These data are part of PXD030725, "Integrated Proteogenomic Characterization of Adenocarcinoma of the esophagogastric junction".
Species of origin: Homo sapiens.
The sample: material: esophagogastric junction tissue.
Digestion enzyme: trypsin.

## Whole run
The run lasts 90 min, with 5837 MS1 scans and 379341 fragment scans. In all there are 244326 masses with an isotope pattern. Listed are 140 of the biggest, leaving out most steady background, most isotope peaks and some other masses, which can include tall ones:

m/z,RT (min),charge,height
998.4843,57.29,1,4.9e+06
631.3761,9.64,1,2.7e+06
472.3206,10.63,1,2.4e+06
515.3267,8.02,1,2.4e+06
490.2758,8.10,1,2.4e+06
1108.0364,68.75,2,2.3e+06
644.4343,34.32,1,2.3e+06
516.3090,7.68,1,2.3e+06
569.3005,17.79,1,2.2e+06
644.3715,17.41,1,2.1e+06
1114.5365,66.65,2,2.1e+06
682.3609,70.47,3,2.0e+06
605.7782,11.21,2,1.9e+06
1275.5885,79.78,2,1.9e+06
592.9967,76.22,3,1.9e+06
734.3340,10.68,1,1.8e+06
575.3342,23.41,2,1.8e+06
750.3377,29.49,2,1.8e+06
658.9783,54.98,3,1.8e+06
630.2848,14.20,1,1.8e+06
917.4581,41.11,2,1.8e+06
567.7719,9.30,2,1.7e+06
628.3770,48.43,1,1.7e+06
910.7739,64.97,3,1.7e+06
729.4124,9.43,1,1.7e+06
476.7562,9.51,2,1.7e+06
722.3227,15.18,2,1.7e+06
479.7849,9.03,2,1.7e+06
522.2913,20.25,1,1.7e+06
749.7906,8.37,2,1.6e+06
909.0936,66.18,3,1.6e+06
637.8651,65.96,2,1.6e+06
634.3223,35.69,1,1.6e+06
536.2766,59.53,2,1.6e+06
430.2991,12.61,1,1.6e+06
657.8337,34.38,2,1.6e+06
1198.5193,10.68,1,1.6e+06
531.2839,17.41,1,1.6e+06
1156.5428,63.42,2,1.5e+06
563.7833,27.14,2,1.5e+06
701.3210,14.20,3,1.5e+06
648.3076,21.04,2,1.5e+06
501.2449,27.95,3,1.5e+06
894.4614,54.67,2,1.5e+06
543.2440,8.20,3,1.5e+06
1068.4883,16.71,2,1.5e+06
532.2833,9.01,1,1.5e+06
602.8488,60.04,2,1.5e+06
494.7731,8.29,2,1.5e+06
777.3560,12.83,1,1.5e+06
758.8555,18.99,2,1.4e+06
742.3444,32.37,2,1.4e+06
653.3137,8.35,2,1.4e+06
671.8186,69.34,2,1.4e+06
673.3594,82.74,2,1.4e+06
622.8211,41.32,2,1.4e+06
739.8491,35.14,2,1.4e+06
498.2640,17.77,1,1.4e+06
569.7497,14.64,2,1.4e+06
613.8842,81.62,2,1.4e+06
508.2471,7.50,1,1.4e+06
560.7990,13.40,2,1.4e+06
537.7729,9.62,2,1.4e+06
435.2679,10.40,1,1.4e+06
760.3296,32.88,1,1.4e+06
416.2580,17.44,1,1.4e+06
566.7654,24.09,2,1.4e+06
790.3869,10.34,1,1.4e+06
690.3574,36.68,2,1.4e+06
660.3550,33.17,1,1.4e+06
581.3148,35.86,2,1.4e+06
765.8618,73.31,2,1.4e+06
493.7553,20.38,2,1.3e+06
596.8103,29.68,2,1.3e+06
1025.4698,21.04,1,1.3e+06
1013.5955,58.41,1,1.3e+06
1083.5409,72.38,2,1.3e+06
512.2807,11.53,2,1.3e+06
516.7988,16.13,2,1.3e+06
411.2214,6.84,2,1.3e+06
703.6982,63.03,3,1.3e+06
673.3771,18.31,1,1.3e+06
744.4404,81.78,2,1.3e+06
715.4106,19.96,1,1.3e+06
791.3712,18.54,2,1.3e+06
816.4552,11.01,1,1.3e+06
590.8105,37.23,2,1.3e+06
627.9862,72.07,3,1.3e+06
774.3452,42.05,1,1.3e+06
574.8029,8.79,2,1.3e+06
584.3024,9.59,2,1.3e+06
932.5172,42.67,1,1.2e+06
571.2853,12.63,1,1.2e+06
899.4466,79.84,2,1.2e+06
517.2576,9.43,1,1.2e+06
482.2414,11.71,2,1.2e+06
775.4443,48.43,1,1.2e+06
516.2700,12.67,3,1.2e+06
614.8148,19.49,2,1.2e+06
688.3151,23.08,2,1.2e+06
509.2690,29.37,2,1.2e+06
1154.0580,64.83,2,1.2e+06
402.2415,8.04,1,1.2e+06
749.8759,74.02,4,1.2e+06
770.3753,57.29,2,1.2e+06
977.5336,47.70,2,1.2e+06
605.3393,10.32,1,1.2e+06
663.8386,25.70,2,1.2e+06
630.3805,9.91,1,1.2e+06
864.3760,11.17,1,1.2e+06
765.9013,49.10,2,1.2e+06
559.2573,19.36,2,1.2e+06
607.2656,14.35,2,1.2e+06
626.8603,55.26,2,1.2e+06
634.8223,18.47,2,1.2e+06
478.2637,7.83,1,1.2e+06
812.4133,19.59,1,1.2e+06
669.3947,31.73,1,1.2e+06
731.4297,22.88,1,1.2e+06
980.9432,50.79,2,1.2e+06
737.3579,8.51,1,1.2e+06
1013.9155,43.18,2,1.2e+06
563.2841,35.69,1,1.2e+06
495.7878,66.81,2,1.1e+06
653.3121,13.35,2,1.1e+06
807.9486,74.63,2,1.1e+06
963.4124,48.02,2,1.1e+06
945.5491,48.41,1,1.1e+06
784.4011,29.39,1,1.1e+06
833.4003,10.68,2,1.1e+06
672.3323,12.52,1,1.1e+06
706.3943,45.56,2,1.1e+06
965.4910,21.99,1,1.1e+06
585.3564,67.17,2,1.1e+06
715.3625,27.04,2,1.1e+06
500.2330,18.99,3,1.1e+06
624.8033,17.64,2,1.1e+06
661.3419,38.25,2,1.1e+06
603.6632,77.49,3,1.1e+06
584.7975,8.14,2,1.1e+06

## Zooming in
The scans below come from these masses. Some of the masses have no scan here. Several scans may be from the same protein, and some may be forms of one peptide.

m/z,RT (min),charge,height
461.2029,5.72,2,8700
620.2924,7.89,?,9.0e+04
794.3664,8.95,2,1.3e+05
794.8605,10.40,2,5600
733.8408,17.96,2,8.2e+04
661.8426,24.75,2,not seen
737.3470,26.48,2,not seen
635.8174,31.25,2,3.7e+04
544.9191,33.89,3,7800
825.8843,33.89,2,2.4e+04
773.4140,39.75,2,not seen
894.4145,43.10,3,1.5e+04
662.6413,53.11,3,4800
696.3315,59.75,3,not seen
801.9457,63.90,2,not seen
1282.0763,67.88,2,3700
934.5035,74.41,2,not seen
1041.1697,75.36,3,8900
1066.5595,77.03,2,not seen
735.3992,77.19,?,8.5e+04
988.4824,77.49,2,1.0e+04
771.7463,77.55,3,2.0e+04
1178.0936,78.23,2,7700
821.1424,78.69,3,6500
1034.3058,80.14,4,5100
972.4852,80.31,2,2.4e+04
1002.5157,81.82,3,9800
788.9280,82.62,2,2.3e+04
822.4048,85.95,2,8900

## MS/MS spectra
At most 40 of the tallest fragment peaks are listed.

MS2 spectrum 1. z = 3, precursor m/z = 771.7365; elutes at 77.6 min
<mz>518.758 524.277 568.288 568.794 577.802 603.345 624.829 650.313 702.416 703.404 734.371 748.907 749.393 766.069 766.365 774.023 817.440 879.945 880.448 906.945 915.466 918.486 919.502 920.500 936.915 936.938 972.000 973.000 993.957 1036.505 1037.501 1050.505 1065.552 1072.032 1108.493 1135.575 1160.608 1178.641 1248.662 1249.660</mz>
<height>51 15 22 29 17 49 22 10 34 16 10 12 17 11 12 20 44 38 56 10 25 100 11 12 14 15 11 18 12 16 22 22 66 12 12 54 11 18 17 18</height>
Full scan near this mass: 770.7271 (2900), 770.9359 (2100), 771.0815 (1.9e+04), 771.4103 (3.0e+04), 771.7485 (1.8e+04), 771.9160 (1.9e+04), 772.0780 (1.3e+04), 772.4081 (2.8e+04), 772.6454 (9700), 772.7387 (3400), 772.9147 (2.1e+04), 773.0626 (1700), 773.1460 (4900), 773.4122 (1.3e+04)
Marked peaks: b9++ (518.758) | y9-H2O++ (524.277) | b10++ (568.288) | b10++ M+1 (568.794) | y5+ (603.345) | b11++ (624.829) | y6+ (702.416) | precursor-NH3+++ (766.069) | y7+ (817.440) | y8+ (918.486) | b9+ (1036.505) | y9+ (1065.552) | b10+ (1135.575) | y10+ (1178.641) | b11+ (1248.662) | b11+ M+1 (1249.660)
First choice: ENILHVSENVIFTDVN(+0.98)SILR, medium
Protein: Bifunctional glutamate/proline--tRNA ligase (EPRS1, P07814), if the peptide is right

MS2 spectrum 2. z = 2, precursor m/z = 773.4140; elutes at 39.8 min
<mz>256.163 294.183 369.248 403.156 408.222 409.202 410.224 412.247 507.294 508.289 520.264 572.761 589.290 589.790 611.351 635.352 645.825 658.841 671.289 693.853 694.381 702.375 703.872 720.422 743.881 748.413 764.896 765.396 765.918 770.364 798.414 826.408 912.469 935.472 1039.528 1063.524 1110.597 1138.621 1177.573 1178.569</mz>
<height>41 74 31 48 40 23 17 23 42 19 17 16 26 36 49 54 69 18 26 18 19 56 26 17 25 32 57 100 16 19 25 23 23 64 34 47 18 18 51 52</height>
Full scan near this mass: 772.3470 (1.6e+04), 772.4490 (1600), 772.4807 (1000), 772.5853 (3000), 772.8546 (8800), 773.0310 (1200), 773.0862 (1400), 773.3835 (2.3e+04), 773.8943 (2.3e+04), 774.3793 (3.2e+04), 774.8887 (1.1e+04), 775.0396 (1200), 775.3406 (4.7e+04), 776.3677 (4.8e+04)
Marked peaks: b3+ (256.163) | y2+ (294.183) | b4+ (369.248) | y3+ (408.222) | y4+ (507.294) | b9++ (520.264) | y9++ (589.290) | y9++ M+1 (589.790) | b6+ (611.351) | y5+ (635.352) | y10++ (645.825) | y11-NH3++ (693.853) | y11++ (702.375) | b7+ (748.413) | precursor-NH3++ (764.896) | precursor-NH3++ M+1 (765.396) | y6+ (798.414) | y7+ (935.472) | b9+ (1039.528) | y8+ (1063.524) | a10+ (1110.597) | b10+ (1138.621) | y9+ (1177.573) | y9+ M+1 (1178.569)
First choice: AALLNQHYQVNFK, high
Protein: Bifunctional glutamate/proline--tRNA ligase (EPRS1, P07814)

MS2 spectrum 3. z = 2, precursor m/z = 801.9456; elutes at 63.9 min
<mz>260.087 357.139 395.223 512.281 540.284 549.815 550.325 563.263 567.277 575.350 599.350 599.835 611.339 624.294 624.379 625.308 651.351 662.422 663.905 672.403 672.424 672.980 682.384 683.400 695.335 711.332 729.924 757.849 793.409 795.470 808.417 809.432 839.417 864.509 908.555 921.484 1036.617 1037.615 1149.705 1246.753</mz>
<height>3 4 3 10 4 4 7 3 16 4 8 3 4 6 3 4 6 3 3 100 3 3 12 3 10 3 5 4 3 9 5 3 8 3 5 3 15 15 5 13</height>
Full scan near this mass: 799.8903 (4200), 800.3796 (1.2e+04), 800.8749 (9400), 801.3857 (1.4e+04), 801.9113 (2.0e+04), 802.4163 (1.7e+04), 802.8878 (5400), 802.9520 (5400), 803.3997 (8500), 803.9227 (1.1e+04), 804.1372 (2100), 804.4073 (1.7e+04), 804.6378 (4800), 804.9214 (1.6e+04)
Marked peaks: b3+ (260.087) | b4+ (357.139) | y4+ (512.281) | b6+ (567.277) | y11++ (575.350) | b7+ (624.294) | y13++ (672.403) | y6+ (682.384) | b8+ (695.335) | y14++ (729.924) | y7+ (795.470) | b9+ (808.417) | y8+ (908.555) | y10+ (1036.617) | y10+ M+1 (1037.615) | y11+ (1149.705) | y12+ (1246.753)
First choice: SGDPPLGALLAVEHVK, high
Protein: Bifunctional glutamate/proline--tRNA ligase (EPRS1, P07814)

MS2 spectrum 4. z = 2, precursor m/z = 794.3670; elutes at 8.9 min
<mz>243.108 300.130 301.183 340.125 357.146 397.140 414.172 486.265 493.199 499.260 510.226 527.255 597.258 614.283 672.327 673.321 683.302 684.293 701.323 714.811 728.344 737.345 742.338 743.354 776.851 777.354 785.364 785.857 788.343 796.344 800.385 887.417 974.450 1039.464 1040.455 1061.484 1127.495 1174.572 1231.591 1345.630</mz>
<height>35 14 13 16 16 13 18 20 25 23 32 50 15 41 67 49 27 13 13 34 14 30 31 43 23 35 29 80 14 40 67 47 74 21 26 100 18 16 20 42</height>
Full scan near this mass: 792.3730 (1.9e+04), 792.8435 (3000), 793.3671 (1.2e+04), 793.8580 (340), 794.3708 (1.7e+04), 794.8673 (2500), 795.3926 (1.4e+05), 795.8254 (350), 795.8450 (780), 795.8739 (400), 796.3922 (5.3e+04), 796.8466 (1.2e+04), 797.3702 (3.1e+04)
Marked peaks: b2+ (243.108) | b3+ (300.130) | y3+ (301.183) | b4-NH3+ (340.125) | b4+ (357.146) | b5-NH3+ (397.140) | b5+ (414.172) | y5+ (486.265) | a6+ (499.260) | b6-NH3+ (510.226) | b6+ (527.255) | b7-NH3+ (597.258) | b7+ (614.283) | y7+ (672.327) | y16++ (673.321) | b8-H2O+ (683.302) | b8-NH3+ (684.293) | b8+ (701.323) | y17-H2O++ (728.344) | y17++ (737.345) | y8+ (743.354) | precursor-H2O++ (785.364) | precursor-NH3++ (785.857) | b9+ (788.343) | y9+ (800.385) | y10+ (887.417) | y11+ (974.450) | y12+ (1061.484) | y13+ (1174.572) | y14+ (1231.591) | y16+ (1345.630)
First choice: NQGGGLSSSGAGEGQGPK, high
Protein: Bifunctional glutamate/proline--tRNA ligase (EPRS1, P07814)

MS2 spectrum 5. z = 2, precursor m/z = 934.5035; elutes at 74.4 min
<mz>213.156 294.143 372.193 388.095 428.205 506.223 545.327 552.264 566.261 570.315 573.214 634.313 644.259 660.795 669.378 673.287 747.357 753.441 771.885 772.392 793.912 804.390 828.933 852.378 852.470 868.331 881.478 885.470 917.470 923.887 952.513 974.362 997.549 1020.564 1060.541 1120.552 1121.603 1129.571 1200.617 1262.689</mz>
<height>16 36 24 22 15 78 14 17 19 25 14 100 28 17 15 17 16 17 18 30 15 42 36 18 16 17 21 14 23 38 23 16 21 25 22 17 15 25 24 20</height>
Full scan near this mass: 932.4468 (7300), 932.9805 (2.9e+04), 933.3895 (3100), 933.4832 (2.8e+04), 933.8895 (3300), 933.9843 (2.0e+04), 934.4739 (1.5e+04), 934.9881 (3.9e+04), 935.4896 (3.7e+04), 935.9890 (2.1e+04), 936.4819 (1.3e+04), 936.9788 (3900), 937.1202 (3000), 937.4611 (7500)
Marked peaks: b2+ (213.156) | y2+ (294.143) | y4+ (506.223) | b5+ (570.315) | y5+ (634.313) | b6+ (669.378) | y13++ (771.885) | y13++ M+1 (772.392) | y8+ (997.549) | b10+ (1121.603)
First choice: VILEDVAMLHIKPDQF, high
Protein: Bifunctional glutamate/proline--tRNA ligase (EPRS1, P07814)

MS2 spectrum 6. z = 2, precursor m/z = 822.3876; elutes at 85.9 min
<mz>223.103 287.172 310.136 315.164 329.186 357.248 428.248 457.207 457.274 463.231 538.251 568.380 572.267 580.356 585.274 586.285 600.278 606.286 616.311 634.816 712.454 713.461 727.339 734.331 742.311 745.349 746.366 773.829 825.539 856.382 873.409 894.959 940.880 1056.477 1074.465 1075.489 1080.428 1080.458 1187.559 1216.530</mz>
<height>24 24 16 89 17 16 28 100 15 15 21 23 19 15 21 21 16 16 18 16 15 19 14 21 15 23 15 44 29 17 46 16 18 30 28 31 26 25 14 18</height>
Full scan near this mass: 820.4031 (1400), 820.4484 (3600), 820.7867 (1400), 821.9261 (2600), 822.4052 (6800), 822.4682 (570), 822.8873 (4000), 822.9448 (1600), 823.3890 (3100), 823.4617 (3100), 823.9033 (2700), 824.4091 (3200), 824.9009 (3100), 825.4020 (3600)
Marked peaks: y2+ (223.103) | a3+ (287.172) | y3+ (310.136) | b3+ (315.164) | b4+ (428.248) | y4+ (457.207) | b6+ (616.311) | b7-H2O+ (727.339) | b7+ (745.349) | b9-NH3+ (856.382) | b9+ (873.409) | b11-H2O+ (1056.477) | b11+ (1074.465) | b12+ (1187.559) | y12+ (1216.530)
First choice: NSLLGMEGANSIFSGF, fairly high
Protein: Complement C1q subcomponent subunit B (C1QB, P02746)

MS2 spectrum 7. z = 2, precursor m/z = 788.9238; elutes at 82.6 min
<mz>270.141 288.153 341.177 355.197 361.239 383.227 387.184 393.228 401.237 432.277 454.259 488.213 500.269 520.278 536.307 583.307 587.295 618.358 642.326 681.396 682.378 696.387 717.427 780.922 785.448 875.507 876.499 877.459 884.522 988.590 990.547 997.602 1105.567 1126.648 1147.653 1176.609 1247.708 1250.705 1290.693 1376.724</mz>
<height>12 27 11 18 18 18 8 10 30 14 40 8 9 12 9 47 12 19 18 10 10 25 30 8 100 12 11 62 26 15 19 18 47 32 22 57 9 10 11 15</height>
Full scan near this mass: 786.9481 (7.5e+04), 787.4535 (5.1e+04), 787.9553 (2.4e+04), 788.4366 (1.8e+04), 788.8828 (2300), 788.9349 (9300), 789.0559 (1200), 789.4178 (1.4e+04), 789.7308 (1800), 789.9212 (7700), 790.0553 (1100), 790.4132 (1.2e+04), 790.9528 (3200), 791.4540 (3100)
Marked peaks: b3-H2O+ (270.141) | b3+ (288.153) | y3+ (361.239) | b4-H2O+ (383.227) | internal SLAD (387.184) | b4+ (401.237) | y4+ (432.277) | b5-H2O+ (454.259) | internal DLC(+57.02)V (488.213) | b6+ (587.295) | y5+ (618.358) | b7-H2O+ (682.378) | y6+ (717.427) | y7+ (877.459) | y8+ (990.547) | y9+ (1105.567) | y10+ (1176.609) | y12+ (1376.724)
First choice: SLSLADLC(+57.02)VWATLK, high
Protein: Bifunctional glutamate/proline--tRNA ligase (EPRS1, P07814)

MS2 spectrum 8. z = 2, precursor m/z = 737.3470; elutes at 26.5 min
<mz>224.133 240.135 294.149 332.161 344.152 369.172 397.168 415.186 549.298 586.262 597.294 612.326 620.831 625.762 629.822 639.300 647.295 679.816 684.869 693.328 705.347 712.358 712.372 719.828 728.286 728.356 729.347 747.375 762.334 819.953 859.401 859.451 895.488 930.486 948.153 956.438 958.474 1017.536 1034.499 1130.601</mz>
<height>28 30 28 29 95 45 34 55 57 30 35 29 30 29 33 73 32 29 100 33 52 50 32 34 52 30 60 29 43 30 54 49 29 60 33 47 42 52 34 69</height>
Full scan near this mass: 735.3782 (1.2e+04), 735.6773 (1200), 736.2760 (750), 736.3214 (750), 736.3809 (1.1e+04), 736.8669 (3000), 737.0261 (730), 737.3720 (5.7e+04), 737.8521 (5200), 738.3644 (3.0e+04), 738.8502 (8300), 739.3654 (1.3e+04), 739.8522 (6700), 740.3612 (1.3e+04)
Marked peaks: internal YPA (332.161) | b4-H2O+ (397.168) | b4+ (415.186) | y5+ (549.298) | y10-NH3++ (586.262) | b6-H2O+ (597.294) | y12-H2O++ (679.816) | y6+ (712.372) | precursor-H2O++ (728.356) | b7+ (762.334) | y7+ (859.401) | y8+ (958.474)
First choice: PTSETVM(+15.99)YPAYAK, fairly high
Protein: Bifunctional glutamate/proline--tRNA ligase (EPRS1, P07814)

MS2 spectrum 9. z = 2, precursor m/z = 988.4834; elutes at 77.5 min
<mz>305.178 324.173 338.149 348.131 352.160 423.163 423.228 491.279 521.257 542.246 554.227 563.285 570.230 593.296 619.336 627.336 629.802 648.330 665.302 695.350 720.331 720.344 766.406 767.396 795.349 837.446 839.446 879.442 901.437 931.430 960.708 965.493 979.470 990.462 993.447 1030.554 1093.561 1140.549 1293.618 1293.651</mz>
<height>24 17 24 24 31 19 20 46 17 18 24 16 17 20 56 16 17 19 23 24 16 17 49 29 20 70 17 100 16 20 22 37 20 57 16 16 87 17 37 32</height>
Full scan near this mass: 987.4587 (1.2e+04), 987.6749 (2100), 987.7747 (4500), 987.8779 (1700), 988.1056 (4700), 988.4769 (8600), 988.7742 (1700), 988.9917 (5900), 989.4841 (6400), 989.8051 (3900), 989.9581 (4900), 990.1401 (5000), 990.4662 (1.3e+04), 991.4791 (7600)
Marked peaks: y3+ (305.178) | a2+ (338.149) | b2-H2O+ (348.131) | b3+ (423.163) | y5+ (491.279) | b4+ (570.230) | y6+ (619.336) | b5-H2O+ (665.302) | y13-NH3++ (695.350) | y7+ (766.406) | y8+ (837.446) | y16++ (879.442) | y9+ (965.493) | precursor-H2O++ (979.470) | b8-H2O+ (993.447) | y10+ (1093.561) | y12+ (1293.651)
First choice: W(+31.99)FGFLEAQQAFQSVGTK, fairly high
Protein: Bifunctional glutamate/proline--tRNA ligase (EPRS1, P07814)

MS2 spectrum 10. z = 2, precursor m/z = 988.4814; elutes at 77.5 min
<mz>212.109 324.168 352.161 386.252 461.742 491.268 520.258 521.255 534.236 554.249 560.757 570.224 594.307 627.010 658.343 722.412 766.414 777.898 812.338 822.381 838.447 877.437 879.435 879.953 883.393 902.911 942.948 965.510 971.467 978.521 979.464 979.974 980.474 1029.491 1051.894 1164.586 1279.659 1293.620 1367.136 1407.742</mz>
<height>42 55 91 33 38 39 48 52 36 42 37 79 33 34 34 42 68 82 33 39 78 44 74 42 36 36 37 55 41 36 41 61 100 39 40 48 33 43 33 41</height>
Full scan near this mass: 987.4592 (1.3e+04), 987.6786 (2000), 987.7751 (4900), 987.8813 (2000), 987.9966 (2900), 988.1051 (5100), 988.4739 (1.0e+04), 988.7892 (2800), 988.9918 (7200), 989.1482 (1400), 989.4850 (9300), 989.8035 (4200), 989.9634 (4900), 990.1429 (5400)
Marked peaks: internal FGF (352.161) | y5+ (491.268) | b4+ (570.224) | y7+ (766.414) | b6+ (812.338) | y16++ (879.435) | b7+ (883.393) | y9+ (965.510) | precursor-H2O++ (979.464) | precursor-NH3++ (979.974) | precursor-NH3++ M+1 (980.474) | y11+ (1164.586) | y12+ (1293.620)
First choice: W(+31.99)FGFLEAQQAFQSVGTK, low
Protein: Bifunctional glutamate/proline--tRNA ligase (EPRS1, P07814), if the peptide is right

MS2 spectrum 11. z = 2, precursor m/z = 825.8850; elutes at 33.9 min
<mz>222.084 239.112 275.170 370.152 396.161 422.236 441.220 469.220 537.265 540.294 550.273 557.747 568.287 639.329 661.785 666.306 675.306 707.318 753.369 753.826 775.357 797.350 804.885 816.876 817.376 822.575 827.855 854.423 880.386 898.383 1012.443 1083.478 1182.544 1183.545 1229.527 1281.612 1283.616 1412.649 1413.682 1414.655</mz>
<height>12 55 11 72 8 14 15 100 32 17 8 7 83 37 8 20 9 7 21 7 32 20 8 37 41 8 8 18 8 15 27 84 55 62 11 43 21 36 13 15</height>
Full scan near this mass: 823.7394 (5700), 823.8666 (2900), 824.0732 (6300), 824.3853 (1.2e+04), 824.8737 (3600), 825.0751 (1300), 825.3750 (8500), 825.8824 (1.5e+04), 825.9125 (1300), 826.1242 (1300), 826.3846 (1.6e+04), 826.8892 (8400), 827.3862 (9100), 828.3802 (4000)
Marked peaks: b2+ (239.112) | y2+ (275.170) | b3+ (370.152) | y3+ (422.236) | b4+ (469.220) | y4+ (537.265) | a5+ (540.294) | b5-H2O+ (550.273) | b10++ (557.747) | b5+ (568.287) | b6+ (639.329) | y5+ (666.306) | b7+ (753.369) | y13++ (775.357) | y6+ (797.350) | precursor-H2O++ (816.876) | precursor-NH3++ (817.376) | b8+ (854.423) | y7-H2O+ (880.386) | y7+ (898.383) | y8+ (1012.443) | y9+ (1083.478) | y10+ (1182.544) | y10+ M+1 (1183.545) | b11+ (1229.527) | y11+ (1281.612) | y12+ (1412.649)
First choice: THMVVANTMEDFQK, high
Protein: Bifunctional glutamate/proline--tRNA ligase (EPRS1, P07814)

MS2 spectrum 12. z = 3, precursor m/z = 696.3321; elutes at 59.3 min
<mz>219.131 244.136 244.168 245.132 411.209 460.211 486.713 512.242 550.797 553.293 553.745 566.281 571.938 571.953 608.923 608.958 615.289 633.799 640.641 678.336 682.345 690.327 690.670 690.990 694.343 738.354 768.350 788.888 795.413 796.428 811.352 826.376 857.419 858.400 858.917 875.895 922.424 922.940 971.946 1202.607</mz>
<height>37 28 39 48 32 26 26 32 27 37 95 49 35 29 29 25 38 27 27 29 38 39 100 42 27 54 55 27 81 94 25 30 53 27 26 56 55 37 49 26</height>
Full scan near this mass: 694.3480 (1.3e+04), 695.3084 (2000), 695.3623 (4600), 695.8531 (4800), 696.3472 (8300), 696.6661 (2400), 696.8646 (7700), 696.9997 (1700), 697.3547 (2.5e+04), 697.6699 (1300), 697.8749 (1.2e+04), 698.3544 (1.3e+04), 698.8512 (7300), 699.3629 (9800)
Marked peaks: b2+ (245.132) | y5+ (553.293) | b9++ (553.745) | y6+ (682.345) | precursor-H2O+++ (690.327) | precursor-NH3+++ (690.670) | y12++ (738.354) | y13++ (788.888) | y7+ (795.413) | y14++ (857.419) | b14-H2O++ (875.895)
First choice: LMEHTEIDHWLEFSATK, high
Protein: Bifunctional glutamate/proline--tRNA ligase (EPRS1, P07814)

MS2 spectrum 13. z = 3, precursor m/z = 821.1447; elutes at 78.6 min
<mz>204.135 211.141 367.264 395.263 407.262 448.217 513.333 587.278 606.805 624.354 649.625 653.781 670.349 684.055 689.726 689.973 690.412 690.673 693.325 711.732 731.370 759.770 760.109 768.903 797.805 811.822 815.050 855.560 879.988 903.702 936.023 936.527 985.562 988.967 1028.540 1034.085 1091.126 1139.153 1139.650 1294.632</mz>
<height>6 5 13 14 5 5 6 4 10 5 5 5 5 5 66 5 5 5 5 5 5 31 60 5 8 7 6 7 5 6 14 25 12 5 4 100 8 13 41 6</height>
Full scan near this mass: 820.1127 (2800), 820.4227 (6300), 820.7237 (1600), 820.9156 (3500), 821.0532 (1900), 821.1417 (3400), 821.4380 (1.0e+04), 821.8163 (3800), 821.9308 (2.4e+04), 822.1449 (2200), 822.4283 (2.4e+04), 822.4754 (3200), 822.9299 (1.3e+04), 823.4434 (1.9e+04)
Marked peaks: y2+ (204.135) | b4+ (395.263) | internal PIPV (407.262) | y5+ (513.333) | y12-H2O++ (690.412) | y20+++ (759.770) | y20+++ M+1 (760.109) | y8+ (855.560) | y16++ (936.023) | y16++ M+1 (936.527) | y17++ (985.562) | y18++ (1034.085) | y20++ (1139.153)
First choice: ALPIPVIC(+57.02)VTYEHLITKPVLGK, fairly high
Protein: Bifunctional glutamate/proline--tRNA ligase (EPRS1, P07814)

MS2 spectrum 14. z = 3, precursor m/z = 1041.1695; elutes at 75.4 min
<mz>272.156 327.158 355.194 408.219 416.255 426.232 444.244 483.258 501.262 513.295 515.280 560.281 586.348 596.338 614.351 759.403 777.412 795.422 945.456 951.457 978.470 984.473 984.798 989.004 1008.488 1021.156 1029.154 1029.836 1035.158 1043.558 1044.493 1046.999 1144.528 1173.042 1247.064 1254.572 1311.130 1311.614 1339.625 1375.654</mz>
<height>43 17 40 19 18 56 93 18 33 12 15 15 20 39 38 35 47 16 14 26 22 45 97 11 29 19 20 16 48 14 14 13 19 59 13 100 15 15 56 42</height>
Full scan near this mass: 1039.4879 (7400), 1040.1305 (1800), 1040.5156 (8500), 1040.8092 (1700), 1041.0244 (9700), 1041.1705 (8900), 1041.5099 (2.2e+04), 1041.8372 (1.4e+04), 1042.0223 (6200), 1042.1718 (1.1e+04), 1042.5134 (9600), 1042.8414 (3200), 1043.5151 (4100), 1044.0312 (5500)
Marked peaks: b3+ (272.156) | b4-H2O+ (355.194) | b5-H2O+ (426.232) | b5+ (444.244) | b6-H2O+ (483.258) | b6+ (501.262) | b7-H2O+ (596.338) | b7+ (614.351) | b8-H2O+ (759.403) | b8+ (777.412) | y7+ (795.422) | precursor-H2O+++ (1035.158) | y19++ (1144.528) | y20++ (1173.042) | y21++ (1254.572) | y23++ (1339.625)
First choice: VATTAGLYGSNLMEHTEIDHWLEFSATK, fairly high
Protein: Bifunctional glutamate/proline--tRNA ligase (EPRS1, P07814)

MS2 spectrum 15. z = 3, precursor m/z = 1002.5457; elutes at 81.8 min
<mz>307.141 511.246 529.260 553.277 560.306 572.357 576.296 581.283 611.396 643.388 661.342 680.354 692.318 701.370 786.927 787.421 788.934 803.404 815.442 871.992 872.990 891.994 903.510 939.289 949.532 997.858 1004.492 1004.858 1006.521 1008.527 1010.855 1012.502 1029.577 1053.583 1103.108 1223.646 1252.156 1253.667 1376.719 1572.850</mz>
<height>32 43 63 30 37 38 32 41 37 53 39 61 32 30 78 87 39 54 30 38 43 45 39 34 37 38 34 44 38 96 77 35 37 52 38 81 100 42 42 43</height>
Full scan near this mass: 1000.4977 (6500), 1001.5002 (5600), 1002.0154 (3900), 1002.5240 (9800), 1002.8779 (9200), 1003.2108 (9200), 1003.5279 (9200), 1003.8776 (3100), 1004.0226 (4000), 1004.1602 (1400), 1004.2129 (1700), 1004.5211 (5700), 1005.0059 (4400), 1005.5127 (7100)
Marked peaks: y5+ (611.396) | y11-NH3++ (680.354) | y13++ (786.927) | b15++ (815.442) | b16++ (871.992) | y15++ (891.994) | y7+ (903.510) | y19++ (1103.108) | b11+ (1223.646) | y22++ (1253.667) | y11+ (1376.719) | y13+ (1572.850)
First choice: VTWLAETTHALPIPVIC(+57.02)VTYEHLITK, fairly high
Protein: Bifunctional glutamate/proline--tRNA ligase (EPRS1, P07814)

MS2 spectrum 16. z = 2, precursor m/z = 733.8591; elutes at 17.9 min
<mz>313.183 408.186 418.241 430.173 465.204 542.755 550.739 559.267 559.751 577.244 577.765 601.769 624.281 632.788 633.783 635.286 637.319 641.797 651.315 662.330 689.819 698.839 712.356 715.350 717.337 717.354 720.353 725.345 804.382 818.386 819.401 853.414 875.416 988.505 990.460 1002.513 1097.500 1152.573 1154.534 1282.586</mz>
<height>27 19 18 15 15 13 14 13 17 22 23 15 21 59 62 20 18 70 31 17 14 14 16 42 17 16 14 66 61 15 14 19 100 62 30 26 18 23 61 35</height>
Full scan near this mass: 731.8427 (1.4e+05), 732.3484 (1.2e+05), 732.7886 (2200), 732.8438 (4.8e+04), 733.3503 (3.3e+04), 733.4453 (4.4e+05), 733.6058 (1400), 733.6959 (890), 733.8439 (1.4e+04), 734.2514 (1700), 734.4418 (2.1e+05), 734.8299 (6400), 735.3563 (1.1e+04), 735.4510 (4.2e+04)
Marked peaks: b3+ (313.183) | y3+ (408.186) | y4+ (465.204) | y11++ (577.765) | y12-H2O++ (632.788) | y12++ (641.797) | b13++ (651.315) | y13-NH3++ (689.819) | y6+ (715.350) | precursor-NH3++ (725.345) | b10+ (1002.513) | y10+ (1097.500) | y11+ (1154.534) | y12+ (1282.586)
First choice: AIQGGTSHHLGQNF, high
Protein: Bifunctional glutamate/proline--tRNA ligase (EPRS1, P07814)

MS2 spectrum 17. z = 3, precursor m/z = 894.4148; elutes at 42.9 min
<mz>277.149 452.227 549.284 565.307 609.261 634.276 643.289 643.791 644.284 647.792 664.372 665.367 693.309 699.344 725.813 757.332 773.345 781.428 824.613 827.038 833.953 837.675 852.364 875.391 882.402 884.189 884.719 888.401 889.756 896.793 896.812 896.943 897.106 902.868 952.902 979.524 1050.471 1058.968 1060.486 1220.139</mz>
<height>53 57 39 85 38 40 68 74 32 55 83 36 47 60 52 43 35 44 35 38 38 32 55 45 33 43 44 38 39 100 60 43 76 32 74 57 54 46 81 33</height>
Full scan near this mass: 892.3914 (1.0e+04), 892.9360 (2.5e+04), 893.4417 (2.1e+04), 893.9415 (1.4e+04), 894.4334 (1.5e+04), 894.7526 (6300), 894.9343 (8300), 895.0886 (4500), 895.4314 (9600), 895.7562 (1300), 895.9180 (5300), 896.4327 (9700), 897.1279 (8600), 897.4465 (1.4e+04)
Marked peaks: y3+ (452.227) | y4+ (565.307) | b11-NH3++ (634.276) | y5+ (664.372) | b12++ (693.309) | y12++ (699.344) | b7+ (781.428) | precursor-H2O+++ (888.401) | b17++ (952.902) | y8+ (979.524) | b19-NH3++ (1050.471) | b19++ (1058.968)
First choice: ERPTPSLNNN(+0.98)C(+57.02)TTSEDSLVLYNR, low or ERPTPSLNN(+0.98)NC(+57.02)TTSEDSLVLYNR, very low or ERPTPSLN(+0.98)NNC(+57.02)TTSEDSLVLYNR, very low
The site of the modification is ambiguous.
Protein: Bifunctional glutamate/proline--tRNA ligase (EPRS1, P07814)

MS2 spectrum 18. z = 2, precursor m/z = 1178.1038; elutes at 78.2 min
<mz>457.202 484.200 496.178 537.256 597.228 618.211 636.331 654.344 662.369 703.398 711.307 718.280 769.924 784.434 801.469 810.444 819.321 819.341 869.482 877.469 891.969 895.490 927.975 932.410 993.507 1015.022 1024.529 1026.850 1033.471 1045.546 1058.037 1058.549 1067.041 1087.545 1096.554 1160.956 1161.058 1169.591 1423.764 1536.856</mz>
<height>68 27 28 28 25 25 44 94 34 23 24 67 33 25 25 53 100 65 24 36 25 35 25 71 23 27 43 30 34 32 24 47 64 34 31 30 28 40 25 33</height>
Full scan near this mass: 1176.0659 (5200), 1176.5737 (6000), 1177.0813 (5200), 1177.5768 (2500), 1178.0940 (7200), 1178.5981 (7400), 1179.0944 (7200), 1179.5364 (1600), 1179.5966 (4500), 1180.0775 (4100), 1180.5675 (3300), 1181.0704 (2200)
Marked peaks: y4+ (457.202) | b6-H2O+ (537.256) | b7-H2O+ (636.331) | b7+ (654.344) | b14-H2O++ (703.398) | y6+ (718.280) | b16-H2O++ (810.444) | y7+ (819.341) | y16-H2O++ (891.969) | y8+ (932.410) | b19-NH3++ (1015.022) | y9+ (1033.471) | b20-H2O++ (1058.037) | b20-NH3++ (1058.549) | b20++ (1067.041) | precursor-NH3++ (1169.591) | b14+ (1423.764) | b15+ (1536.856)
First choice: ESGPALVKPTQTLTLTC(+57.02)TFSGF, fairly high
Protein: Immunoglobulin heavy variable 2-70D (IGHV2-70D, A0A0C4DH43) (or a close relative)

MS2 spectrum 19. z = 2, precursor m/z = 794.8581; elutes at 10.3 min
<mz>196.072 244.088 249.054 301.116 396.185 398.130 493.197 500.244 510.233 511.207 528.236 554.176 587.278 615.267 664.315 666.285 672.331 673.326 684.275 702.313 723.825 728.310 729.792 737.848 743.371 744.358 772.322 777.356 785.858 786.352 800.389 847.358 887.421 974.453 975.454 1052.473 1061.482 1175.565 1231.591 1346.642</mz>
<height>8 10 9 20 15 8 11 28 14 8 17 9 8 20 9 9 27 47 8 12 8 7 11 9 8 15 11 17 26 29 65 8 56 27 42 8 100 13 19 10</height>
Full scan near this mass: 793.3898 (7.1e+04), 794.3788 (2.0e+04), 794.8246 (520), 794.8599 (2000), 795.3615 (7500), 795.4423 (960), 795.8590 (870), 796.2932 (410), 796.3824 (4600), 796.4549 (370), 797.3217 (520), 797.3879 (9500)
Against scan 4, this peptide measures about 0.98 Da heavier. Shared peaks include scan 4's y7+, y8+, y9+, y10+, y11+, y12+, y14+ and y16++. Shifted by that mass: that scan's b2+ to 244.088, b3+ to 301.116, b6+ to 528.236, b7+ to 615.267, b8+ to 702.313.
Marked peaks: b2+ (244.088) | b3+ (301.116) | b5-NH3+ (398.130) | a6+ (500.244) | b6-H2O+ (510.233) | b6-NH3+ (511.207) | b6+ (528.236) | a7+ (587.278) | b7+ (615.267) | y16-H2O++ (664.315) | y7+ (672.331) | y16++ (673.326) | b8+ (702.313) | y17++ (737.848) | y8+ (743.371) | b9-NH3+ (772.322) | precursor-H2O++ (785.858) | precursor-NH3++ (786.352) | y9+ (800.389) | y10+ (887.421) | y11+ (974.453) | y12+ (1061.482) | y14+ (1231.591)
First choice: NQ(+0.98)GGGLSSSGAGEGQGPK, low or N(+0.98)QGGGLSSSGAGEGQGPK, low
The site of the modification is ambiguous.
Protein: Bifunctional glutamate/proline--tRNA ligase (EPRS1, P07814)

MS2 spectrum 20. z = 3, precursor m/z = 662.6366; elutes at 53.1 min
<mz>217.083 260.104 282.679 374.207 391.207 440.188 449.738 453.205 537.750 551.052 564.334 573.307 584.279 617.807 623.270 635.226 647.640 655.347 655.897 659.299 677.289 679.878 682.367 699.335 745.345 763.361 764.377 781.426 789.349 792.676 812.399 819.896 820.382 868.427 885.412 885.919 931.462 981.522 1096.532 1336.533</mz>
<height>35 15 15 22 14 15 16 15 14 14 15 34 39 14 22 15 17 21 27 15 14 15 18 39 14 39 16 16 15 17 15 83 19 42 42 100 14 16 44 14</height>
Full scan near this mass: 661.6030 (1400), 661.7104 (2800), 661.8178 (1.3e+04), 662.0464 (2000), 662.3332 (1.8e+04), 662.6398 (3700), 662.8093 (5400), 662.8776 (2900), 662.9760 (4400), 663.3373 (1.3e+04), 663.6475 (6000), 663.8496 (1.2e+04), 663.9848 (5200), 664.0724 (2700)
Marked peaks: b2+ (217.083) | y4++ (282.679) | y6++ (391.207) | y12++ (763.361) | y6-NH3+ (764.377) | y13++ (819.896) | y7+ (868.427) | y14++ (885.412) | y8+ (981.522) | y9+ (1096.532)
First choice: SEMIEYHDISGC(+57.02)YILR, high
Protein: Bifunctional glutamate/proline--tRNA ligase (EPRS1, P07814)

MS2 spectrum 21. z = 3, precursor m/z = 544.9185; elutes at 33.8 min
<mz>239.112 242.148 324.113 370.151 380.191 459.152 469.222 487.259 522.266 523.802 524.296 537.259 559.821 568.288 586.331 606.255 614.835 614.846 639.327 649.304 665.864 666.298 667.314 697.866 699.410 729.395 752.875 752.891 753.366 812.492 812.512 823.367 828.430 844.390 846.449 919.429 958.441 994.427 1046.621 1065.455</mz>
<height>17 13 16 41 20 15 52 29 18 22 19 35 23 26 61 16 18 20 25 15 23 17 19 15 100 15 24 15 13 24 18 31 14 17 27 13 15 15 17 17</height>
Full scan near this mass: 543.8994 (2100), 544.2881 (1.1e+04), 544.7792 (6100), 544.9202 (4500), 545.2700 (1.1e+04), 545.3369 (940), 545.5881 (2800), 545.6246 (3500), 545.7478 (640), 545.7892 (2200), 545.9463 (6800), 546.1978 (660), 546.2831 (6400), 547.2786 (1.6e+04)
Compared with scan 11, this peptide measures about 18.02 Da lighter. Recurring here: that scan's b2+, b3+, b4+, b5+, b6+, b7+, y4+ and y5+. Shifted by that mass: that scan's y8+ to 994.427, y9+ to 1065.455.
Marked peaks: b2+ (239.112) | b3+ (370.151) | internal T(-18.01)MED (459.152) | b4+ (469.222) | y4+ (537.259) | b5+ (568.288) | b11++ (606.255) | b6+ (639.327) | y5+ (666.298) | b7+ (753.366) | y8+ (994.427) | y9+ (1065.455)
First choice: THMVVANT(-18.01)MEDFQK, medium
Protein: Bifunctional glutamate/proline--tRNA ligase (EPRS1, P07814), if the peptide is right

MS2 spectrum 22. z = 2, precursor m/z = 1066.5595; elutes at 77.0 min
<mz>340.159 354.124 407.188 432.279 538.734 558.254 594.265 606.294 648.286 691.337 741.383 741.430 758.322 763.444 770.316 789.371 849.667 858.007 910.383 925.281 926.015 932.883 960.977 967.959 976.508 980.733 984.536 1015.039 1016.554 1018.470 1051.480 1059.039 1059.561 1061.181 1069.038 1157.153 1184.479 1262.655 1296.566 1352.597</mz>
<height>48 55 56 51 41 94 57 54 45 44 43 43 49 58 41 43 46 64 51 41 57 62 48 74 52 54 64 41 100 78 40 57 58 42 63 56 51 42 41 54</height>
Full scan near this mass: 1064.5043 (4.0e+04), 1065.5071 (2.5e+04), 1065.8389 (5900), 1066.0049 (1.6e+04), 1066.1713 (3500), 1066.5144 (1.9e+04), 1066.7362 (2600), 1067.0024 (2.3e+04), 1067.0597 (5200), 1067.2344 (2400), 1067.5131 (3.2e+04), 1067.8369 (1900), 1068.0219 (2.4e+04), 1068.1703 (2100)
Marked peaks: y4+ (558.254) | b9+ (984.536)
First choice: VILEDVAMLHIKPDQFTY, very low
Protein: Bifunctional glutamate/proline--tRNA ligase (EPRS1, P07814), if the peptide is right

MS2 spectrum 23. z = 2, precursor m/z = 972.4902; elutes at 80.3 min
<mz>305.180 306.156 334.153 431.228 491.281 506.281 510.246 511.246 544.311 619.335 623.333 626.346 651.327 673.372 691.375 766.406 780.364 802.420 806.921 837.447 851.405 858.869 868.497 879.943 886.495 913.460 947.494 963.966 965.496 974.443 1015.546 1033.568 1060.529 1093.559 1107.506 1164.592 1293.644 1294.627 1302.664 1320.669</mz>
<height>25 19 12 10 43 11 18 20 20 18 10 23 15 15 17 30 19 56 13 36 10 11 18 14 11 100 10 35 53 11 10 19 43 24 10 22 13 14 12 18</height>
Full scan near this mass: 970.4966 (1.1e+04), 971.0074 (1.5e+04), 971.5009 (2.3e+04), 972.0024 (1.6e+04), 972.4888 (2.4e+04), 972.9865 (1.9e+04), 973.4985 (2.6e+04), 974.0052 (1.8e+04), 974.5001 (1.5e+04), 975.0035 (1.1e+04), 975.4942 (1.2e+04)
Relative to scan 9, this peptide measures about 31.99 Da lighter. The peaks in common include scan 9's y3+, y5+, y6+, y7+, y8+, y9+, y10+ and y12+.
Marked peaks: y3+ (305.180) | a2+ (306.156) | b2+ (334.153) | y5+ (491.281) | y6+ (619.335) | a5+ (623.333) | b5+ (651.327) | y7+ (766.406) | b6+ (780.364) | y8+ (837.447) | b7+ (851.405) | y9-H2O+ (947.494) | precursor-NH3++ (963.966) | y9+ (965.496) | y10+ (1093.559) | b9+ (1107.506) | y11+ (1164.592) | y12+ (1293.644)
First choice: WFGFLEAQQAFQSVGTK, high
Protein: Bifunctional glutamate/proline--tRNA ligase (EPRS1, P07814)

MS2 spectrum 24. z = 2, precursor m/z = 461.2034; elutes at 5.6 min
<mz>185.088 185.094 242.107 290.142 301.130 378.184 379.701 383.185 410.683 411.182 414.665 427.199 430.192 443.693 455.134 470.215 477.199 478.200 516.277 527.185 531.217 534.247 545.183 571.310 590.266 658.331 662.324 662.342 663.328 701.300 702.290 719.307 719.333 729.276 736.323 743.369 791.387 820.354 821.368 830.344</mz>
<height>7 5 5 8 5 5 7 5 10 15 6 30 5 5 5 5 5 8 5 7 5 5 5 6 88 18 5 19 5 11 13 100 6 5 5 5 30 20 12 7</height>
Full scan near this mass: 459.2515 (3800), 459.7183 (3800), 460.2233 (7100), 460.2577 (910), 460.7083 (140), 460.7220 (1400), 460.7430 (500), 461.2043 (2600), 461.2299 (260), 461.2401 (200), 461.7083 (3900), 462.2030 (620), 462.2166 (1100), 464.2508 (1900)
Marked peaks: b2-H2O+ (185.094) | y2+ (290.142) | internal YH (301.130) | y6++ (410.683) | y3+ (427.199) | b4-H2O+ (477.199) | internal TEYH (531.217) | y4+ (590.266) | y5-H2O+ (701.300) | y5-NH3+ (702.290) | y5+ (719.307) | b6-H2O+ (729.276) | y6+ (820.354)
First choice: TTEYHDR, high
Protein: Bifunctional glutamate/proline--tRNA ligase (EPRS1, P07814)

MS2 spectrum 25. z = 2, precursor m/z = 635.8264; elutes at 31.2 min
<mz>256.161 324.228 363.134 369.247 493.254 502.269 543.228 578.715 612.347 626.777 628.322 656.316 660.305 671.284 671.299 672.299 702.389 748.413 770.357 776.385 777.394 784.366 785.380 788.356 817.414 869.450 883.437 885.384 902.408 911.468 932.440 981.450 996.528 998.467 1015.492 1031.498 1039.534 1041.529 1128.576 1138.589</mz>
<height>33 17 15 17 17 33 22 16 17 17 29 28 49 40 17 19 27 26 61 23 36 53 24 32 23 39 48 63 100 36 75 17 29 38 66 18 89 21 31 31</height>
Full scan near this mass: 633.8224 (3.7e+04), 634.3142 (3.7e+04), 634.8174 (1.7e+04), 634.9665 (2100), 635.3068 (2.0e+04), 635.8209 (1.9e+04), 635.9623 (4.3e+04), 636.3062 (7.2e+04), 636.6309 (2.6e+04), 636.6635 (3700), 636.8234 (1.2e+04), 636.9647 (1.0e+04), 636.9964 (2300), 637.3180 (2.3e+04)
Relative to scan 2, this peptide measures about 275.18 Da lighter. The peaks in common include scan 2's b3+, b4+, b7+ and b9+. Shifted by that mass: scan 2's y7+ to 660.305 (y5+ here), y8+ to 788.356 (y6+ here), y9+ to 902.408 (y7+ here).
Marked peaks: b3+ (256.161) | b4+ (369.247) | internal NQHY (543.228) | y5+ (660.305) | b7+ (748.413) | y6+ (788.356) | y7-NH3+ (885.384) | y7+ (902.408) | b8+ (911.468) | y8-NH3+ (998.467) | y8+ (1015.492) | b9+ (1039.534) | y9+ (1128.576) | b10+ (1138.589)
First choice: AALLNQHYQVN, high
Protein: Bifunctional glutamate/proline--tRNA ligase (EPRS1, P07814)

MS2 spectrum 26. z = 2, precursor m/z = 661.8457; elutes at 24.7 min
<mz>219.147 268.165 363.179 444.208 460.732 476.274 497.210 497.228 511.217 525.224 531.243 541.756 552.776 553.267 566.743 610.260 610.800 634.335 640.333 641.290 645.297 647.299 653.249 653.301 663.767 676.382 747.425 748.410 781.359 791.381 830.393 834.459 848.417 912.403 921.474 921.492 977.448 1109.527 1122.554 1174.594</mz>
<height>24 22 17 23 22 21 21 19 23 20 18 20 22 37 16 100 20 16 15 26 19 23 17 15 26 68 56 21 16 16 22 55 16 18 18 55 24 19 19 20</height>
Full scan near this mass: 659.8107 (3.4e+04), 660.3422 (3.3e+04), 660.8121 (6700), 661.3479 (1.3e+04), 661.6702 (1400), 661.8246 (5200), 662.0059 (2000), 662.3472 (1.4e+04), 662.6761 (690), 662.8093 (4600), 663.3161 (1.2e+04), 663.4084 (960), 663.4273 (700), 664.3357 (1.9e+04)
Marked peaks: y4+ (476.274) | y11-H2O++ (552.776) | y11-NH3++ (553.267) | b7+ (647.299) | y6+ (676.382) | y7+ (747.425) | b9-NH3+ (830.393) | y8+ (834.459) | y9+ (921.492) | y11+ (1122.554)
First choice: ISSNSSASILESK, high
Protein: Bifunctional glutamate/proline--tRNA ligase (EPRS1, P07814)

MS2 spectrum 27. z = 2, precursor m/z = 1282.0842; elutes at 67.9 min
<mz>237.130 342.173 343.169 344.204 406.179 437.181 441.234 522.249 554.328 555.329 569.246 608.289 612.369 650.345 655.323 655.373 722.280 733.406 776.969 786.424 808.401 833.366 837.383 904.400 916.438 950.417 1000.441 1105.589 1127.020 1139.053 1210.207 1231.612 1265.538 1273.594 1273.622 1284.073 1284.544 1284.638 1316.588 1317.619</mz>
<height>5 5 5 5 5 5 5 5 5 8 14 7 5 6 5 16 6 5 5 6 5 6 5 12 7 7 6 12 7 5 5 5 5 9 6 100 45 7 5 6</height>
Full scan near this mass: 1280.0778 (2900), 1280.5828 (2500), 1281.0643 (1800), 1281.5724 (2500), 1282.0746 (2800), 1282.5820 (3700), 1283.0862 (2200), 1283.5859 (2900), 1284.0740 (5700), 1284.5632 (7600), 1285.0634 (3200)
Marked peaks: b3+ (342.173) | y3+ (406.179) | b5+ (554.328) | y4+ (569.246) | b6+ (655.373) | b7+ (786.424) | y6+ (833.366) | y7+ (904.400) | precursor-NH3++ (1273.594) | y11+ (1316.588)
First choice: NQVVLTMTNMDPVDTATYYC(+57.02)AR, fairly high
Protein: Immunoglobulin heavy variable 2-70D (IGHV2-70D, A0A0C4DH43) (or a close relative)

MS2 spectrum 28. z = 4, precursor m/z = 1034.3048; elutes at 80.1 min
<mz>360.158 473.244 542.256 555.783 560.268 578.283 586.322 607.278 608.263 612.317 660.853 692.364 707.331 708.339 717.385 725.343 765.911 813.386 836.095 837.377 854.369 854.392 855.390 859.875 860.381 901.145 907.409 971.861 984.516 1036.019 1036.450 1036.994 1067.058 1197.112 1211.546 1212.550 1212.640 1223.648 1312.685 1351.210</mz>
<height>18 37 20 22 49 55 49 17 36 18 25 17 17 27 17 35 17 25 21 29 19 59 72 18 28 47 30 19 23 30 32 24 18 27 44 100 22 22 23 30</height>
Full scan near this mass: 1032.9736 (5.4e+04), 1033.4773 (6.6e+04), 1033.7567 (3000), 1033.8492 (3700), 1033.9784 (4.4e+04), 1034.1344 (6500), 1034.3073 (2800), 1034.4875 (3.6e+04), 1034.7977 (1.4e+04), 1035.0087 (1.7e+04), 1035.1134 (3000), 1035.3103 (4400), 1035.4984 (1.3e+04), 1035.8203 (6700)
Marked peaks: b10++ (555.783) | b11++ (612.317) | b12++ (660.853) | b13++ (717.385) | b14++ (765.911) | y23+++ (901.145) | y18++ (1067.058) | b11+ (1223.648) | y23++ (1351.210)
First choice: VTWLAETTHALPIPVIC(+57.02)VTYEHLITKPVLGKDEDFK, low
Protein: Bifunctional glutamate/proline--tRNA ligase (EPRS1, P07814), if the peptide is right
Looks chimeric with: FVTTEFEPC(+57.02)FDAADFIR (2+), giving b5+ (578.283) | y6+ (692.364) | b6+ (725.343) | b7+ (854.392) | y10+ (1211.546)

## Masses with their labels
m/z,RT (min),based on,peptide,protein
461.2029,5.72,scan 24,TTEYHDR,EPRS1
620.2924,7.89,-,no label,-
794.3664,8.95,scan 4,NQGGGLSSSGAGEGQGPK,EPRS1
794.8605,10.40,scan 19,NQ(+0.98)GGGLSSSGAGEGQGPK (site uncertain),EPRS1
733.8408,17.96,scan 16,AIQGGTSHHLGQNF,EPRS1
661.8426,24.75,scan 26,ISSNSSASILESK,EPRS1
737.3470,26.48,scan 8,PTSETVM(+15.99)YPAYAK,EPRS1
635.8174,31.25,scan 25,AALLNQHYQVN,EPRS1
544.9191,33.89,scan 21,THMVVANT(-18.01)MEDFQK (uncertain),"EPRS1, if the peptide is right"
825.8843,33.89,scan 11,THMVVANTMEDFQK,EPRS1
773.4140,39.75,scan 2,AALLNQHYQVNFK,EPRS1
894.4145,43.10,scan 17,ERPTPSLNNN(+0.98)C(+57.02)TTSEDSLVLYNR (site uncertain),EPRS1
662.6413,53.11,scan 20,SEMIEYHDISGC(+57.02)YILR,EPRS1
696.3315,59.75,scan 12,LMEHTEIDHWLEFSATK,EPRS1
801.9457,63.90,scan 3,SGDPPLGALLAVEHVK,EPRS1
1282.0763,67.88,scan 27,NQVVLTMTNMDPVDTATYYC(+57.02)AR,IGHV2-70D (or a close relative)
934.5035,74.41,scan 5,VILEDVAMLHIKPDQF,EPRS1
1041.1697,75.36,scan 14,VATTAGLYGSNLMEHTEIDHWLEFSATK,EPRS1
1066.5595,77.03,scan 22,VILEDVAMLHIKPDQFTY (only a guess),"EPRS1, if the peptide is right"
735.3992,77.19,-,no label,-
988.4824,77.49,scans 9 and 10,W(+31.99)FGFLEAQQAFQSVGTK,EPRS1
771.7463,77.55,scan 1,ENILHVSENVIFTDVN(+0.98)SILR (uncertain),"EPRS1, if the peptide is right"
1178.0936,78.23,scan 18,ESGPALVKPTQTLTLTC(+57.02)TFSGF,IGHV2-70D (or a close relative)
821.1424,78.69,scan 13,ALPIPVIC(+57.02)VTYEHLITKPVLGK,EPRS1
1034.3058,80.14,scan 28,VTWLAETTHALPIPVIC(+57.02)VTYEHLITKPVLGKDEDFK (uncertain),"EPRS1, if the peptide is right"
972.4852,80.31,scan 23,WFGFLEAQQAFQSVGTK,EPRS1
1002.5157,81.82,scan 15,VTWLAETTHALPIPVIC(+57.02)VTYEHLITK,EPRS1
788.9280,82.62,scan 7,SLSLADLC(+57.02)VWATLK,EPRS1
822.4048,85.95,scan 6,NSLLGMEGANSIFSGF,C1QB

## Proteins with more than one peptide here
- Scans 2, 3, 4, 5, 7, 8, 9, 11, 12, 13, 14, 15, 16, 17, 19, 20, 23, 24, 25 and 26: 18 peptides of Bifunctional glutamate/proline--tRNA ligase (EPRS1, P07814). These scans cover residues 10-25, 61-88, 116-129, 150-166, 217-229, 251-266, 396-402, 607-637, 734-756, 812-824, 992-1009, 1035-1050, 1120-1132, 1235-1248 and 1422-1435 of its 1512 residues. Scans 1, 10, 21, 22 and 28 may belong here too.
- Scans 18 and 27: 2 peptides of Immunoglobulin heavy variable 2-70D (IGHV2-70D, A0A0C4DH43). These scans cover residues 25-46 and 97-118 of its 119 residues. Each could also come from a close relative.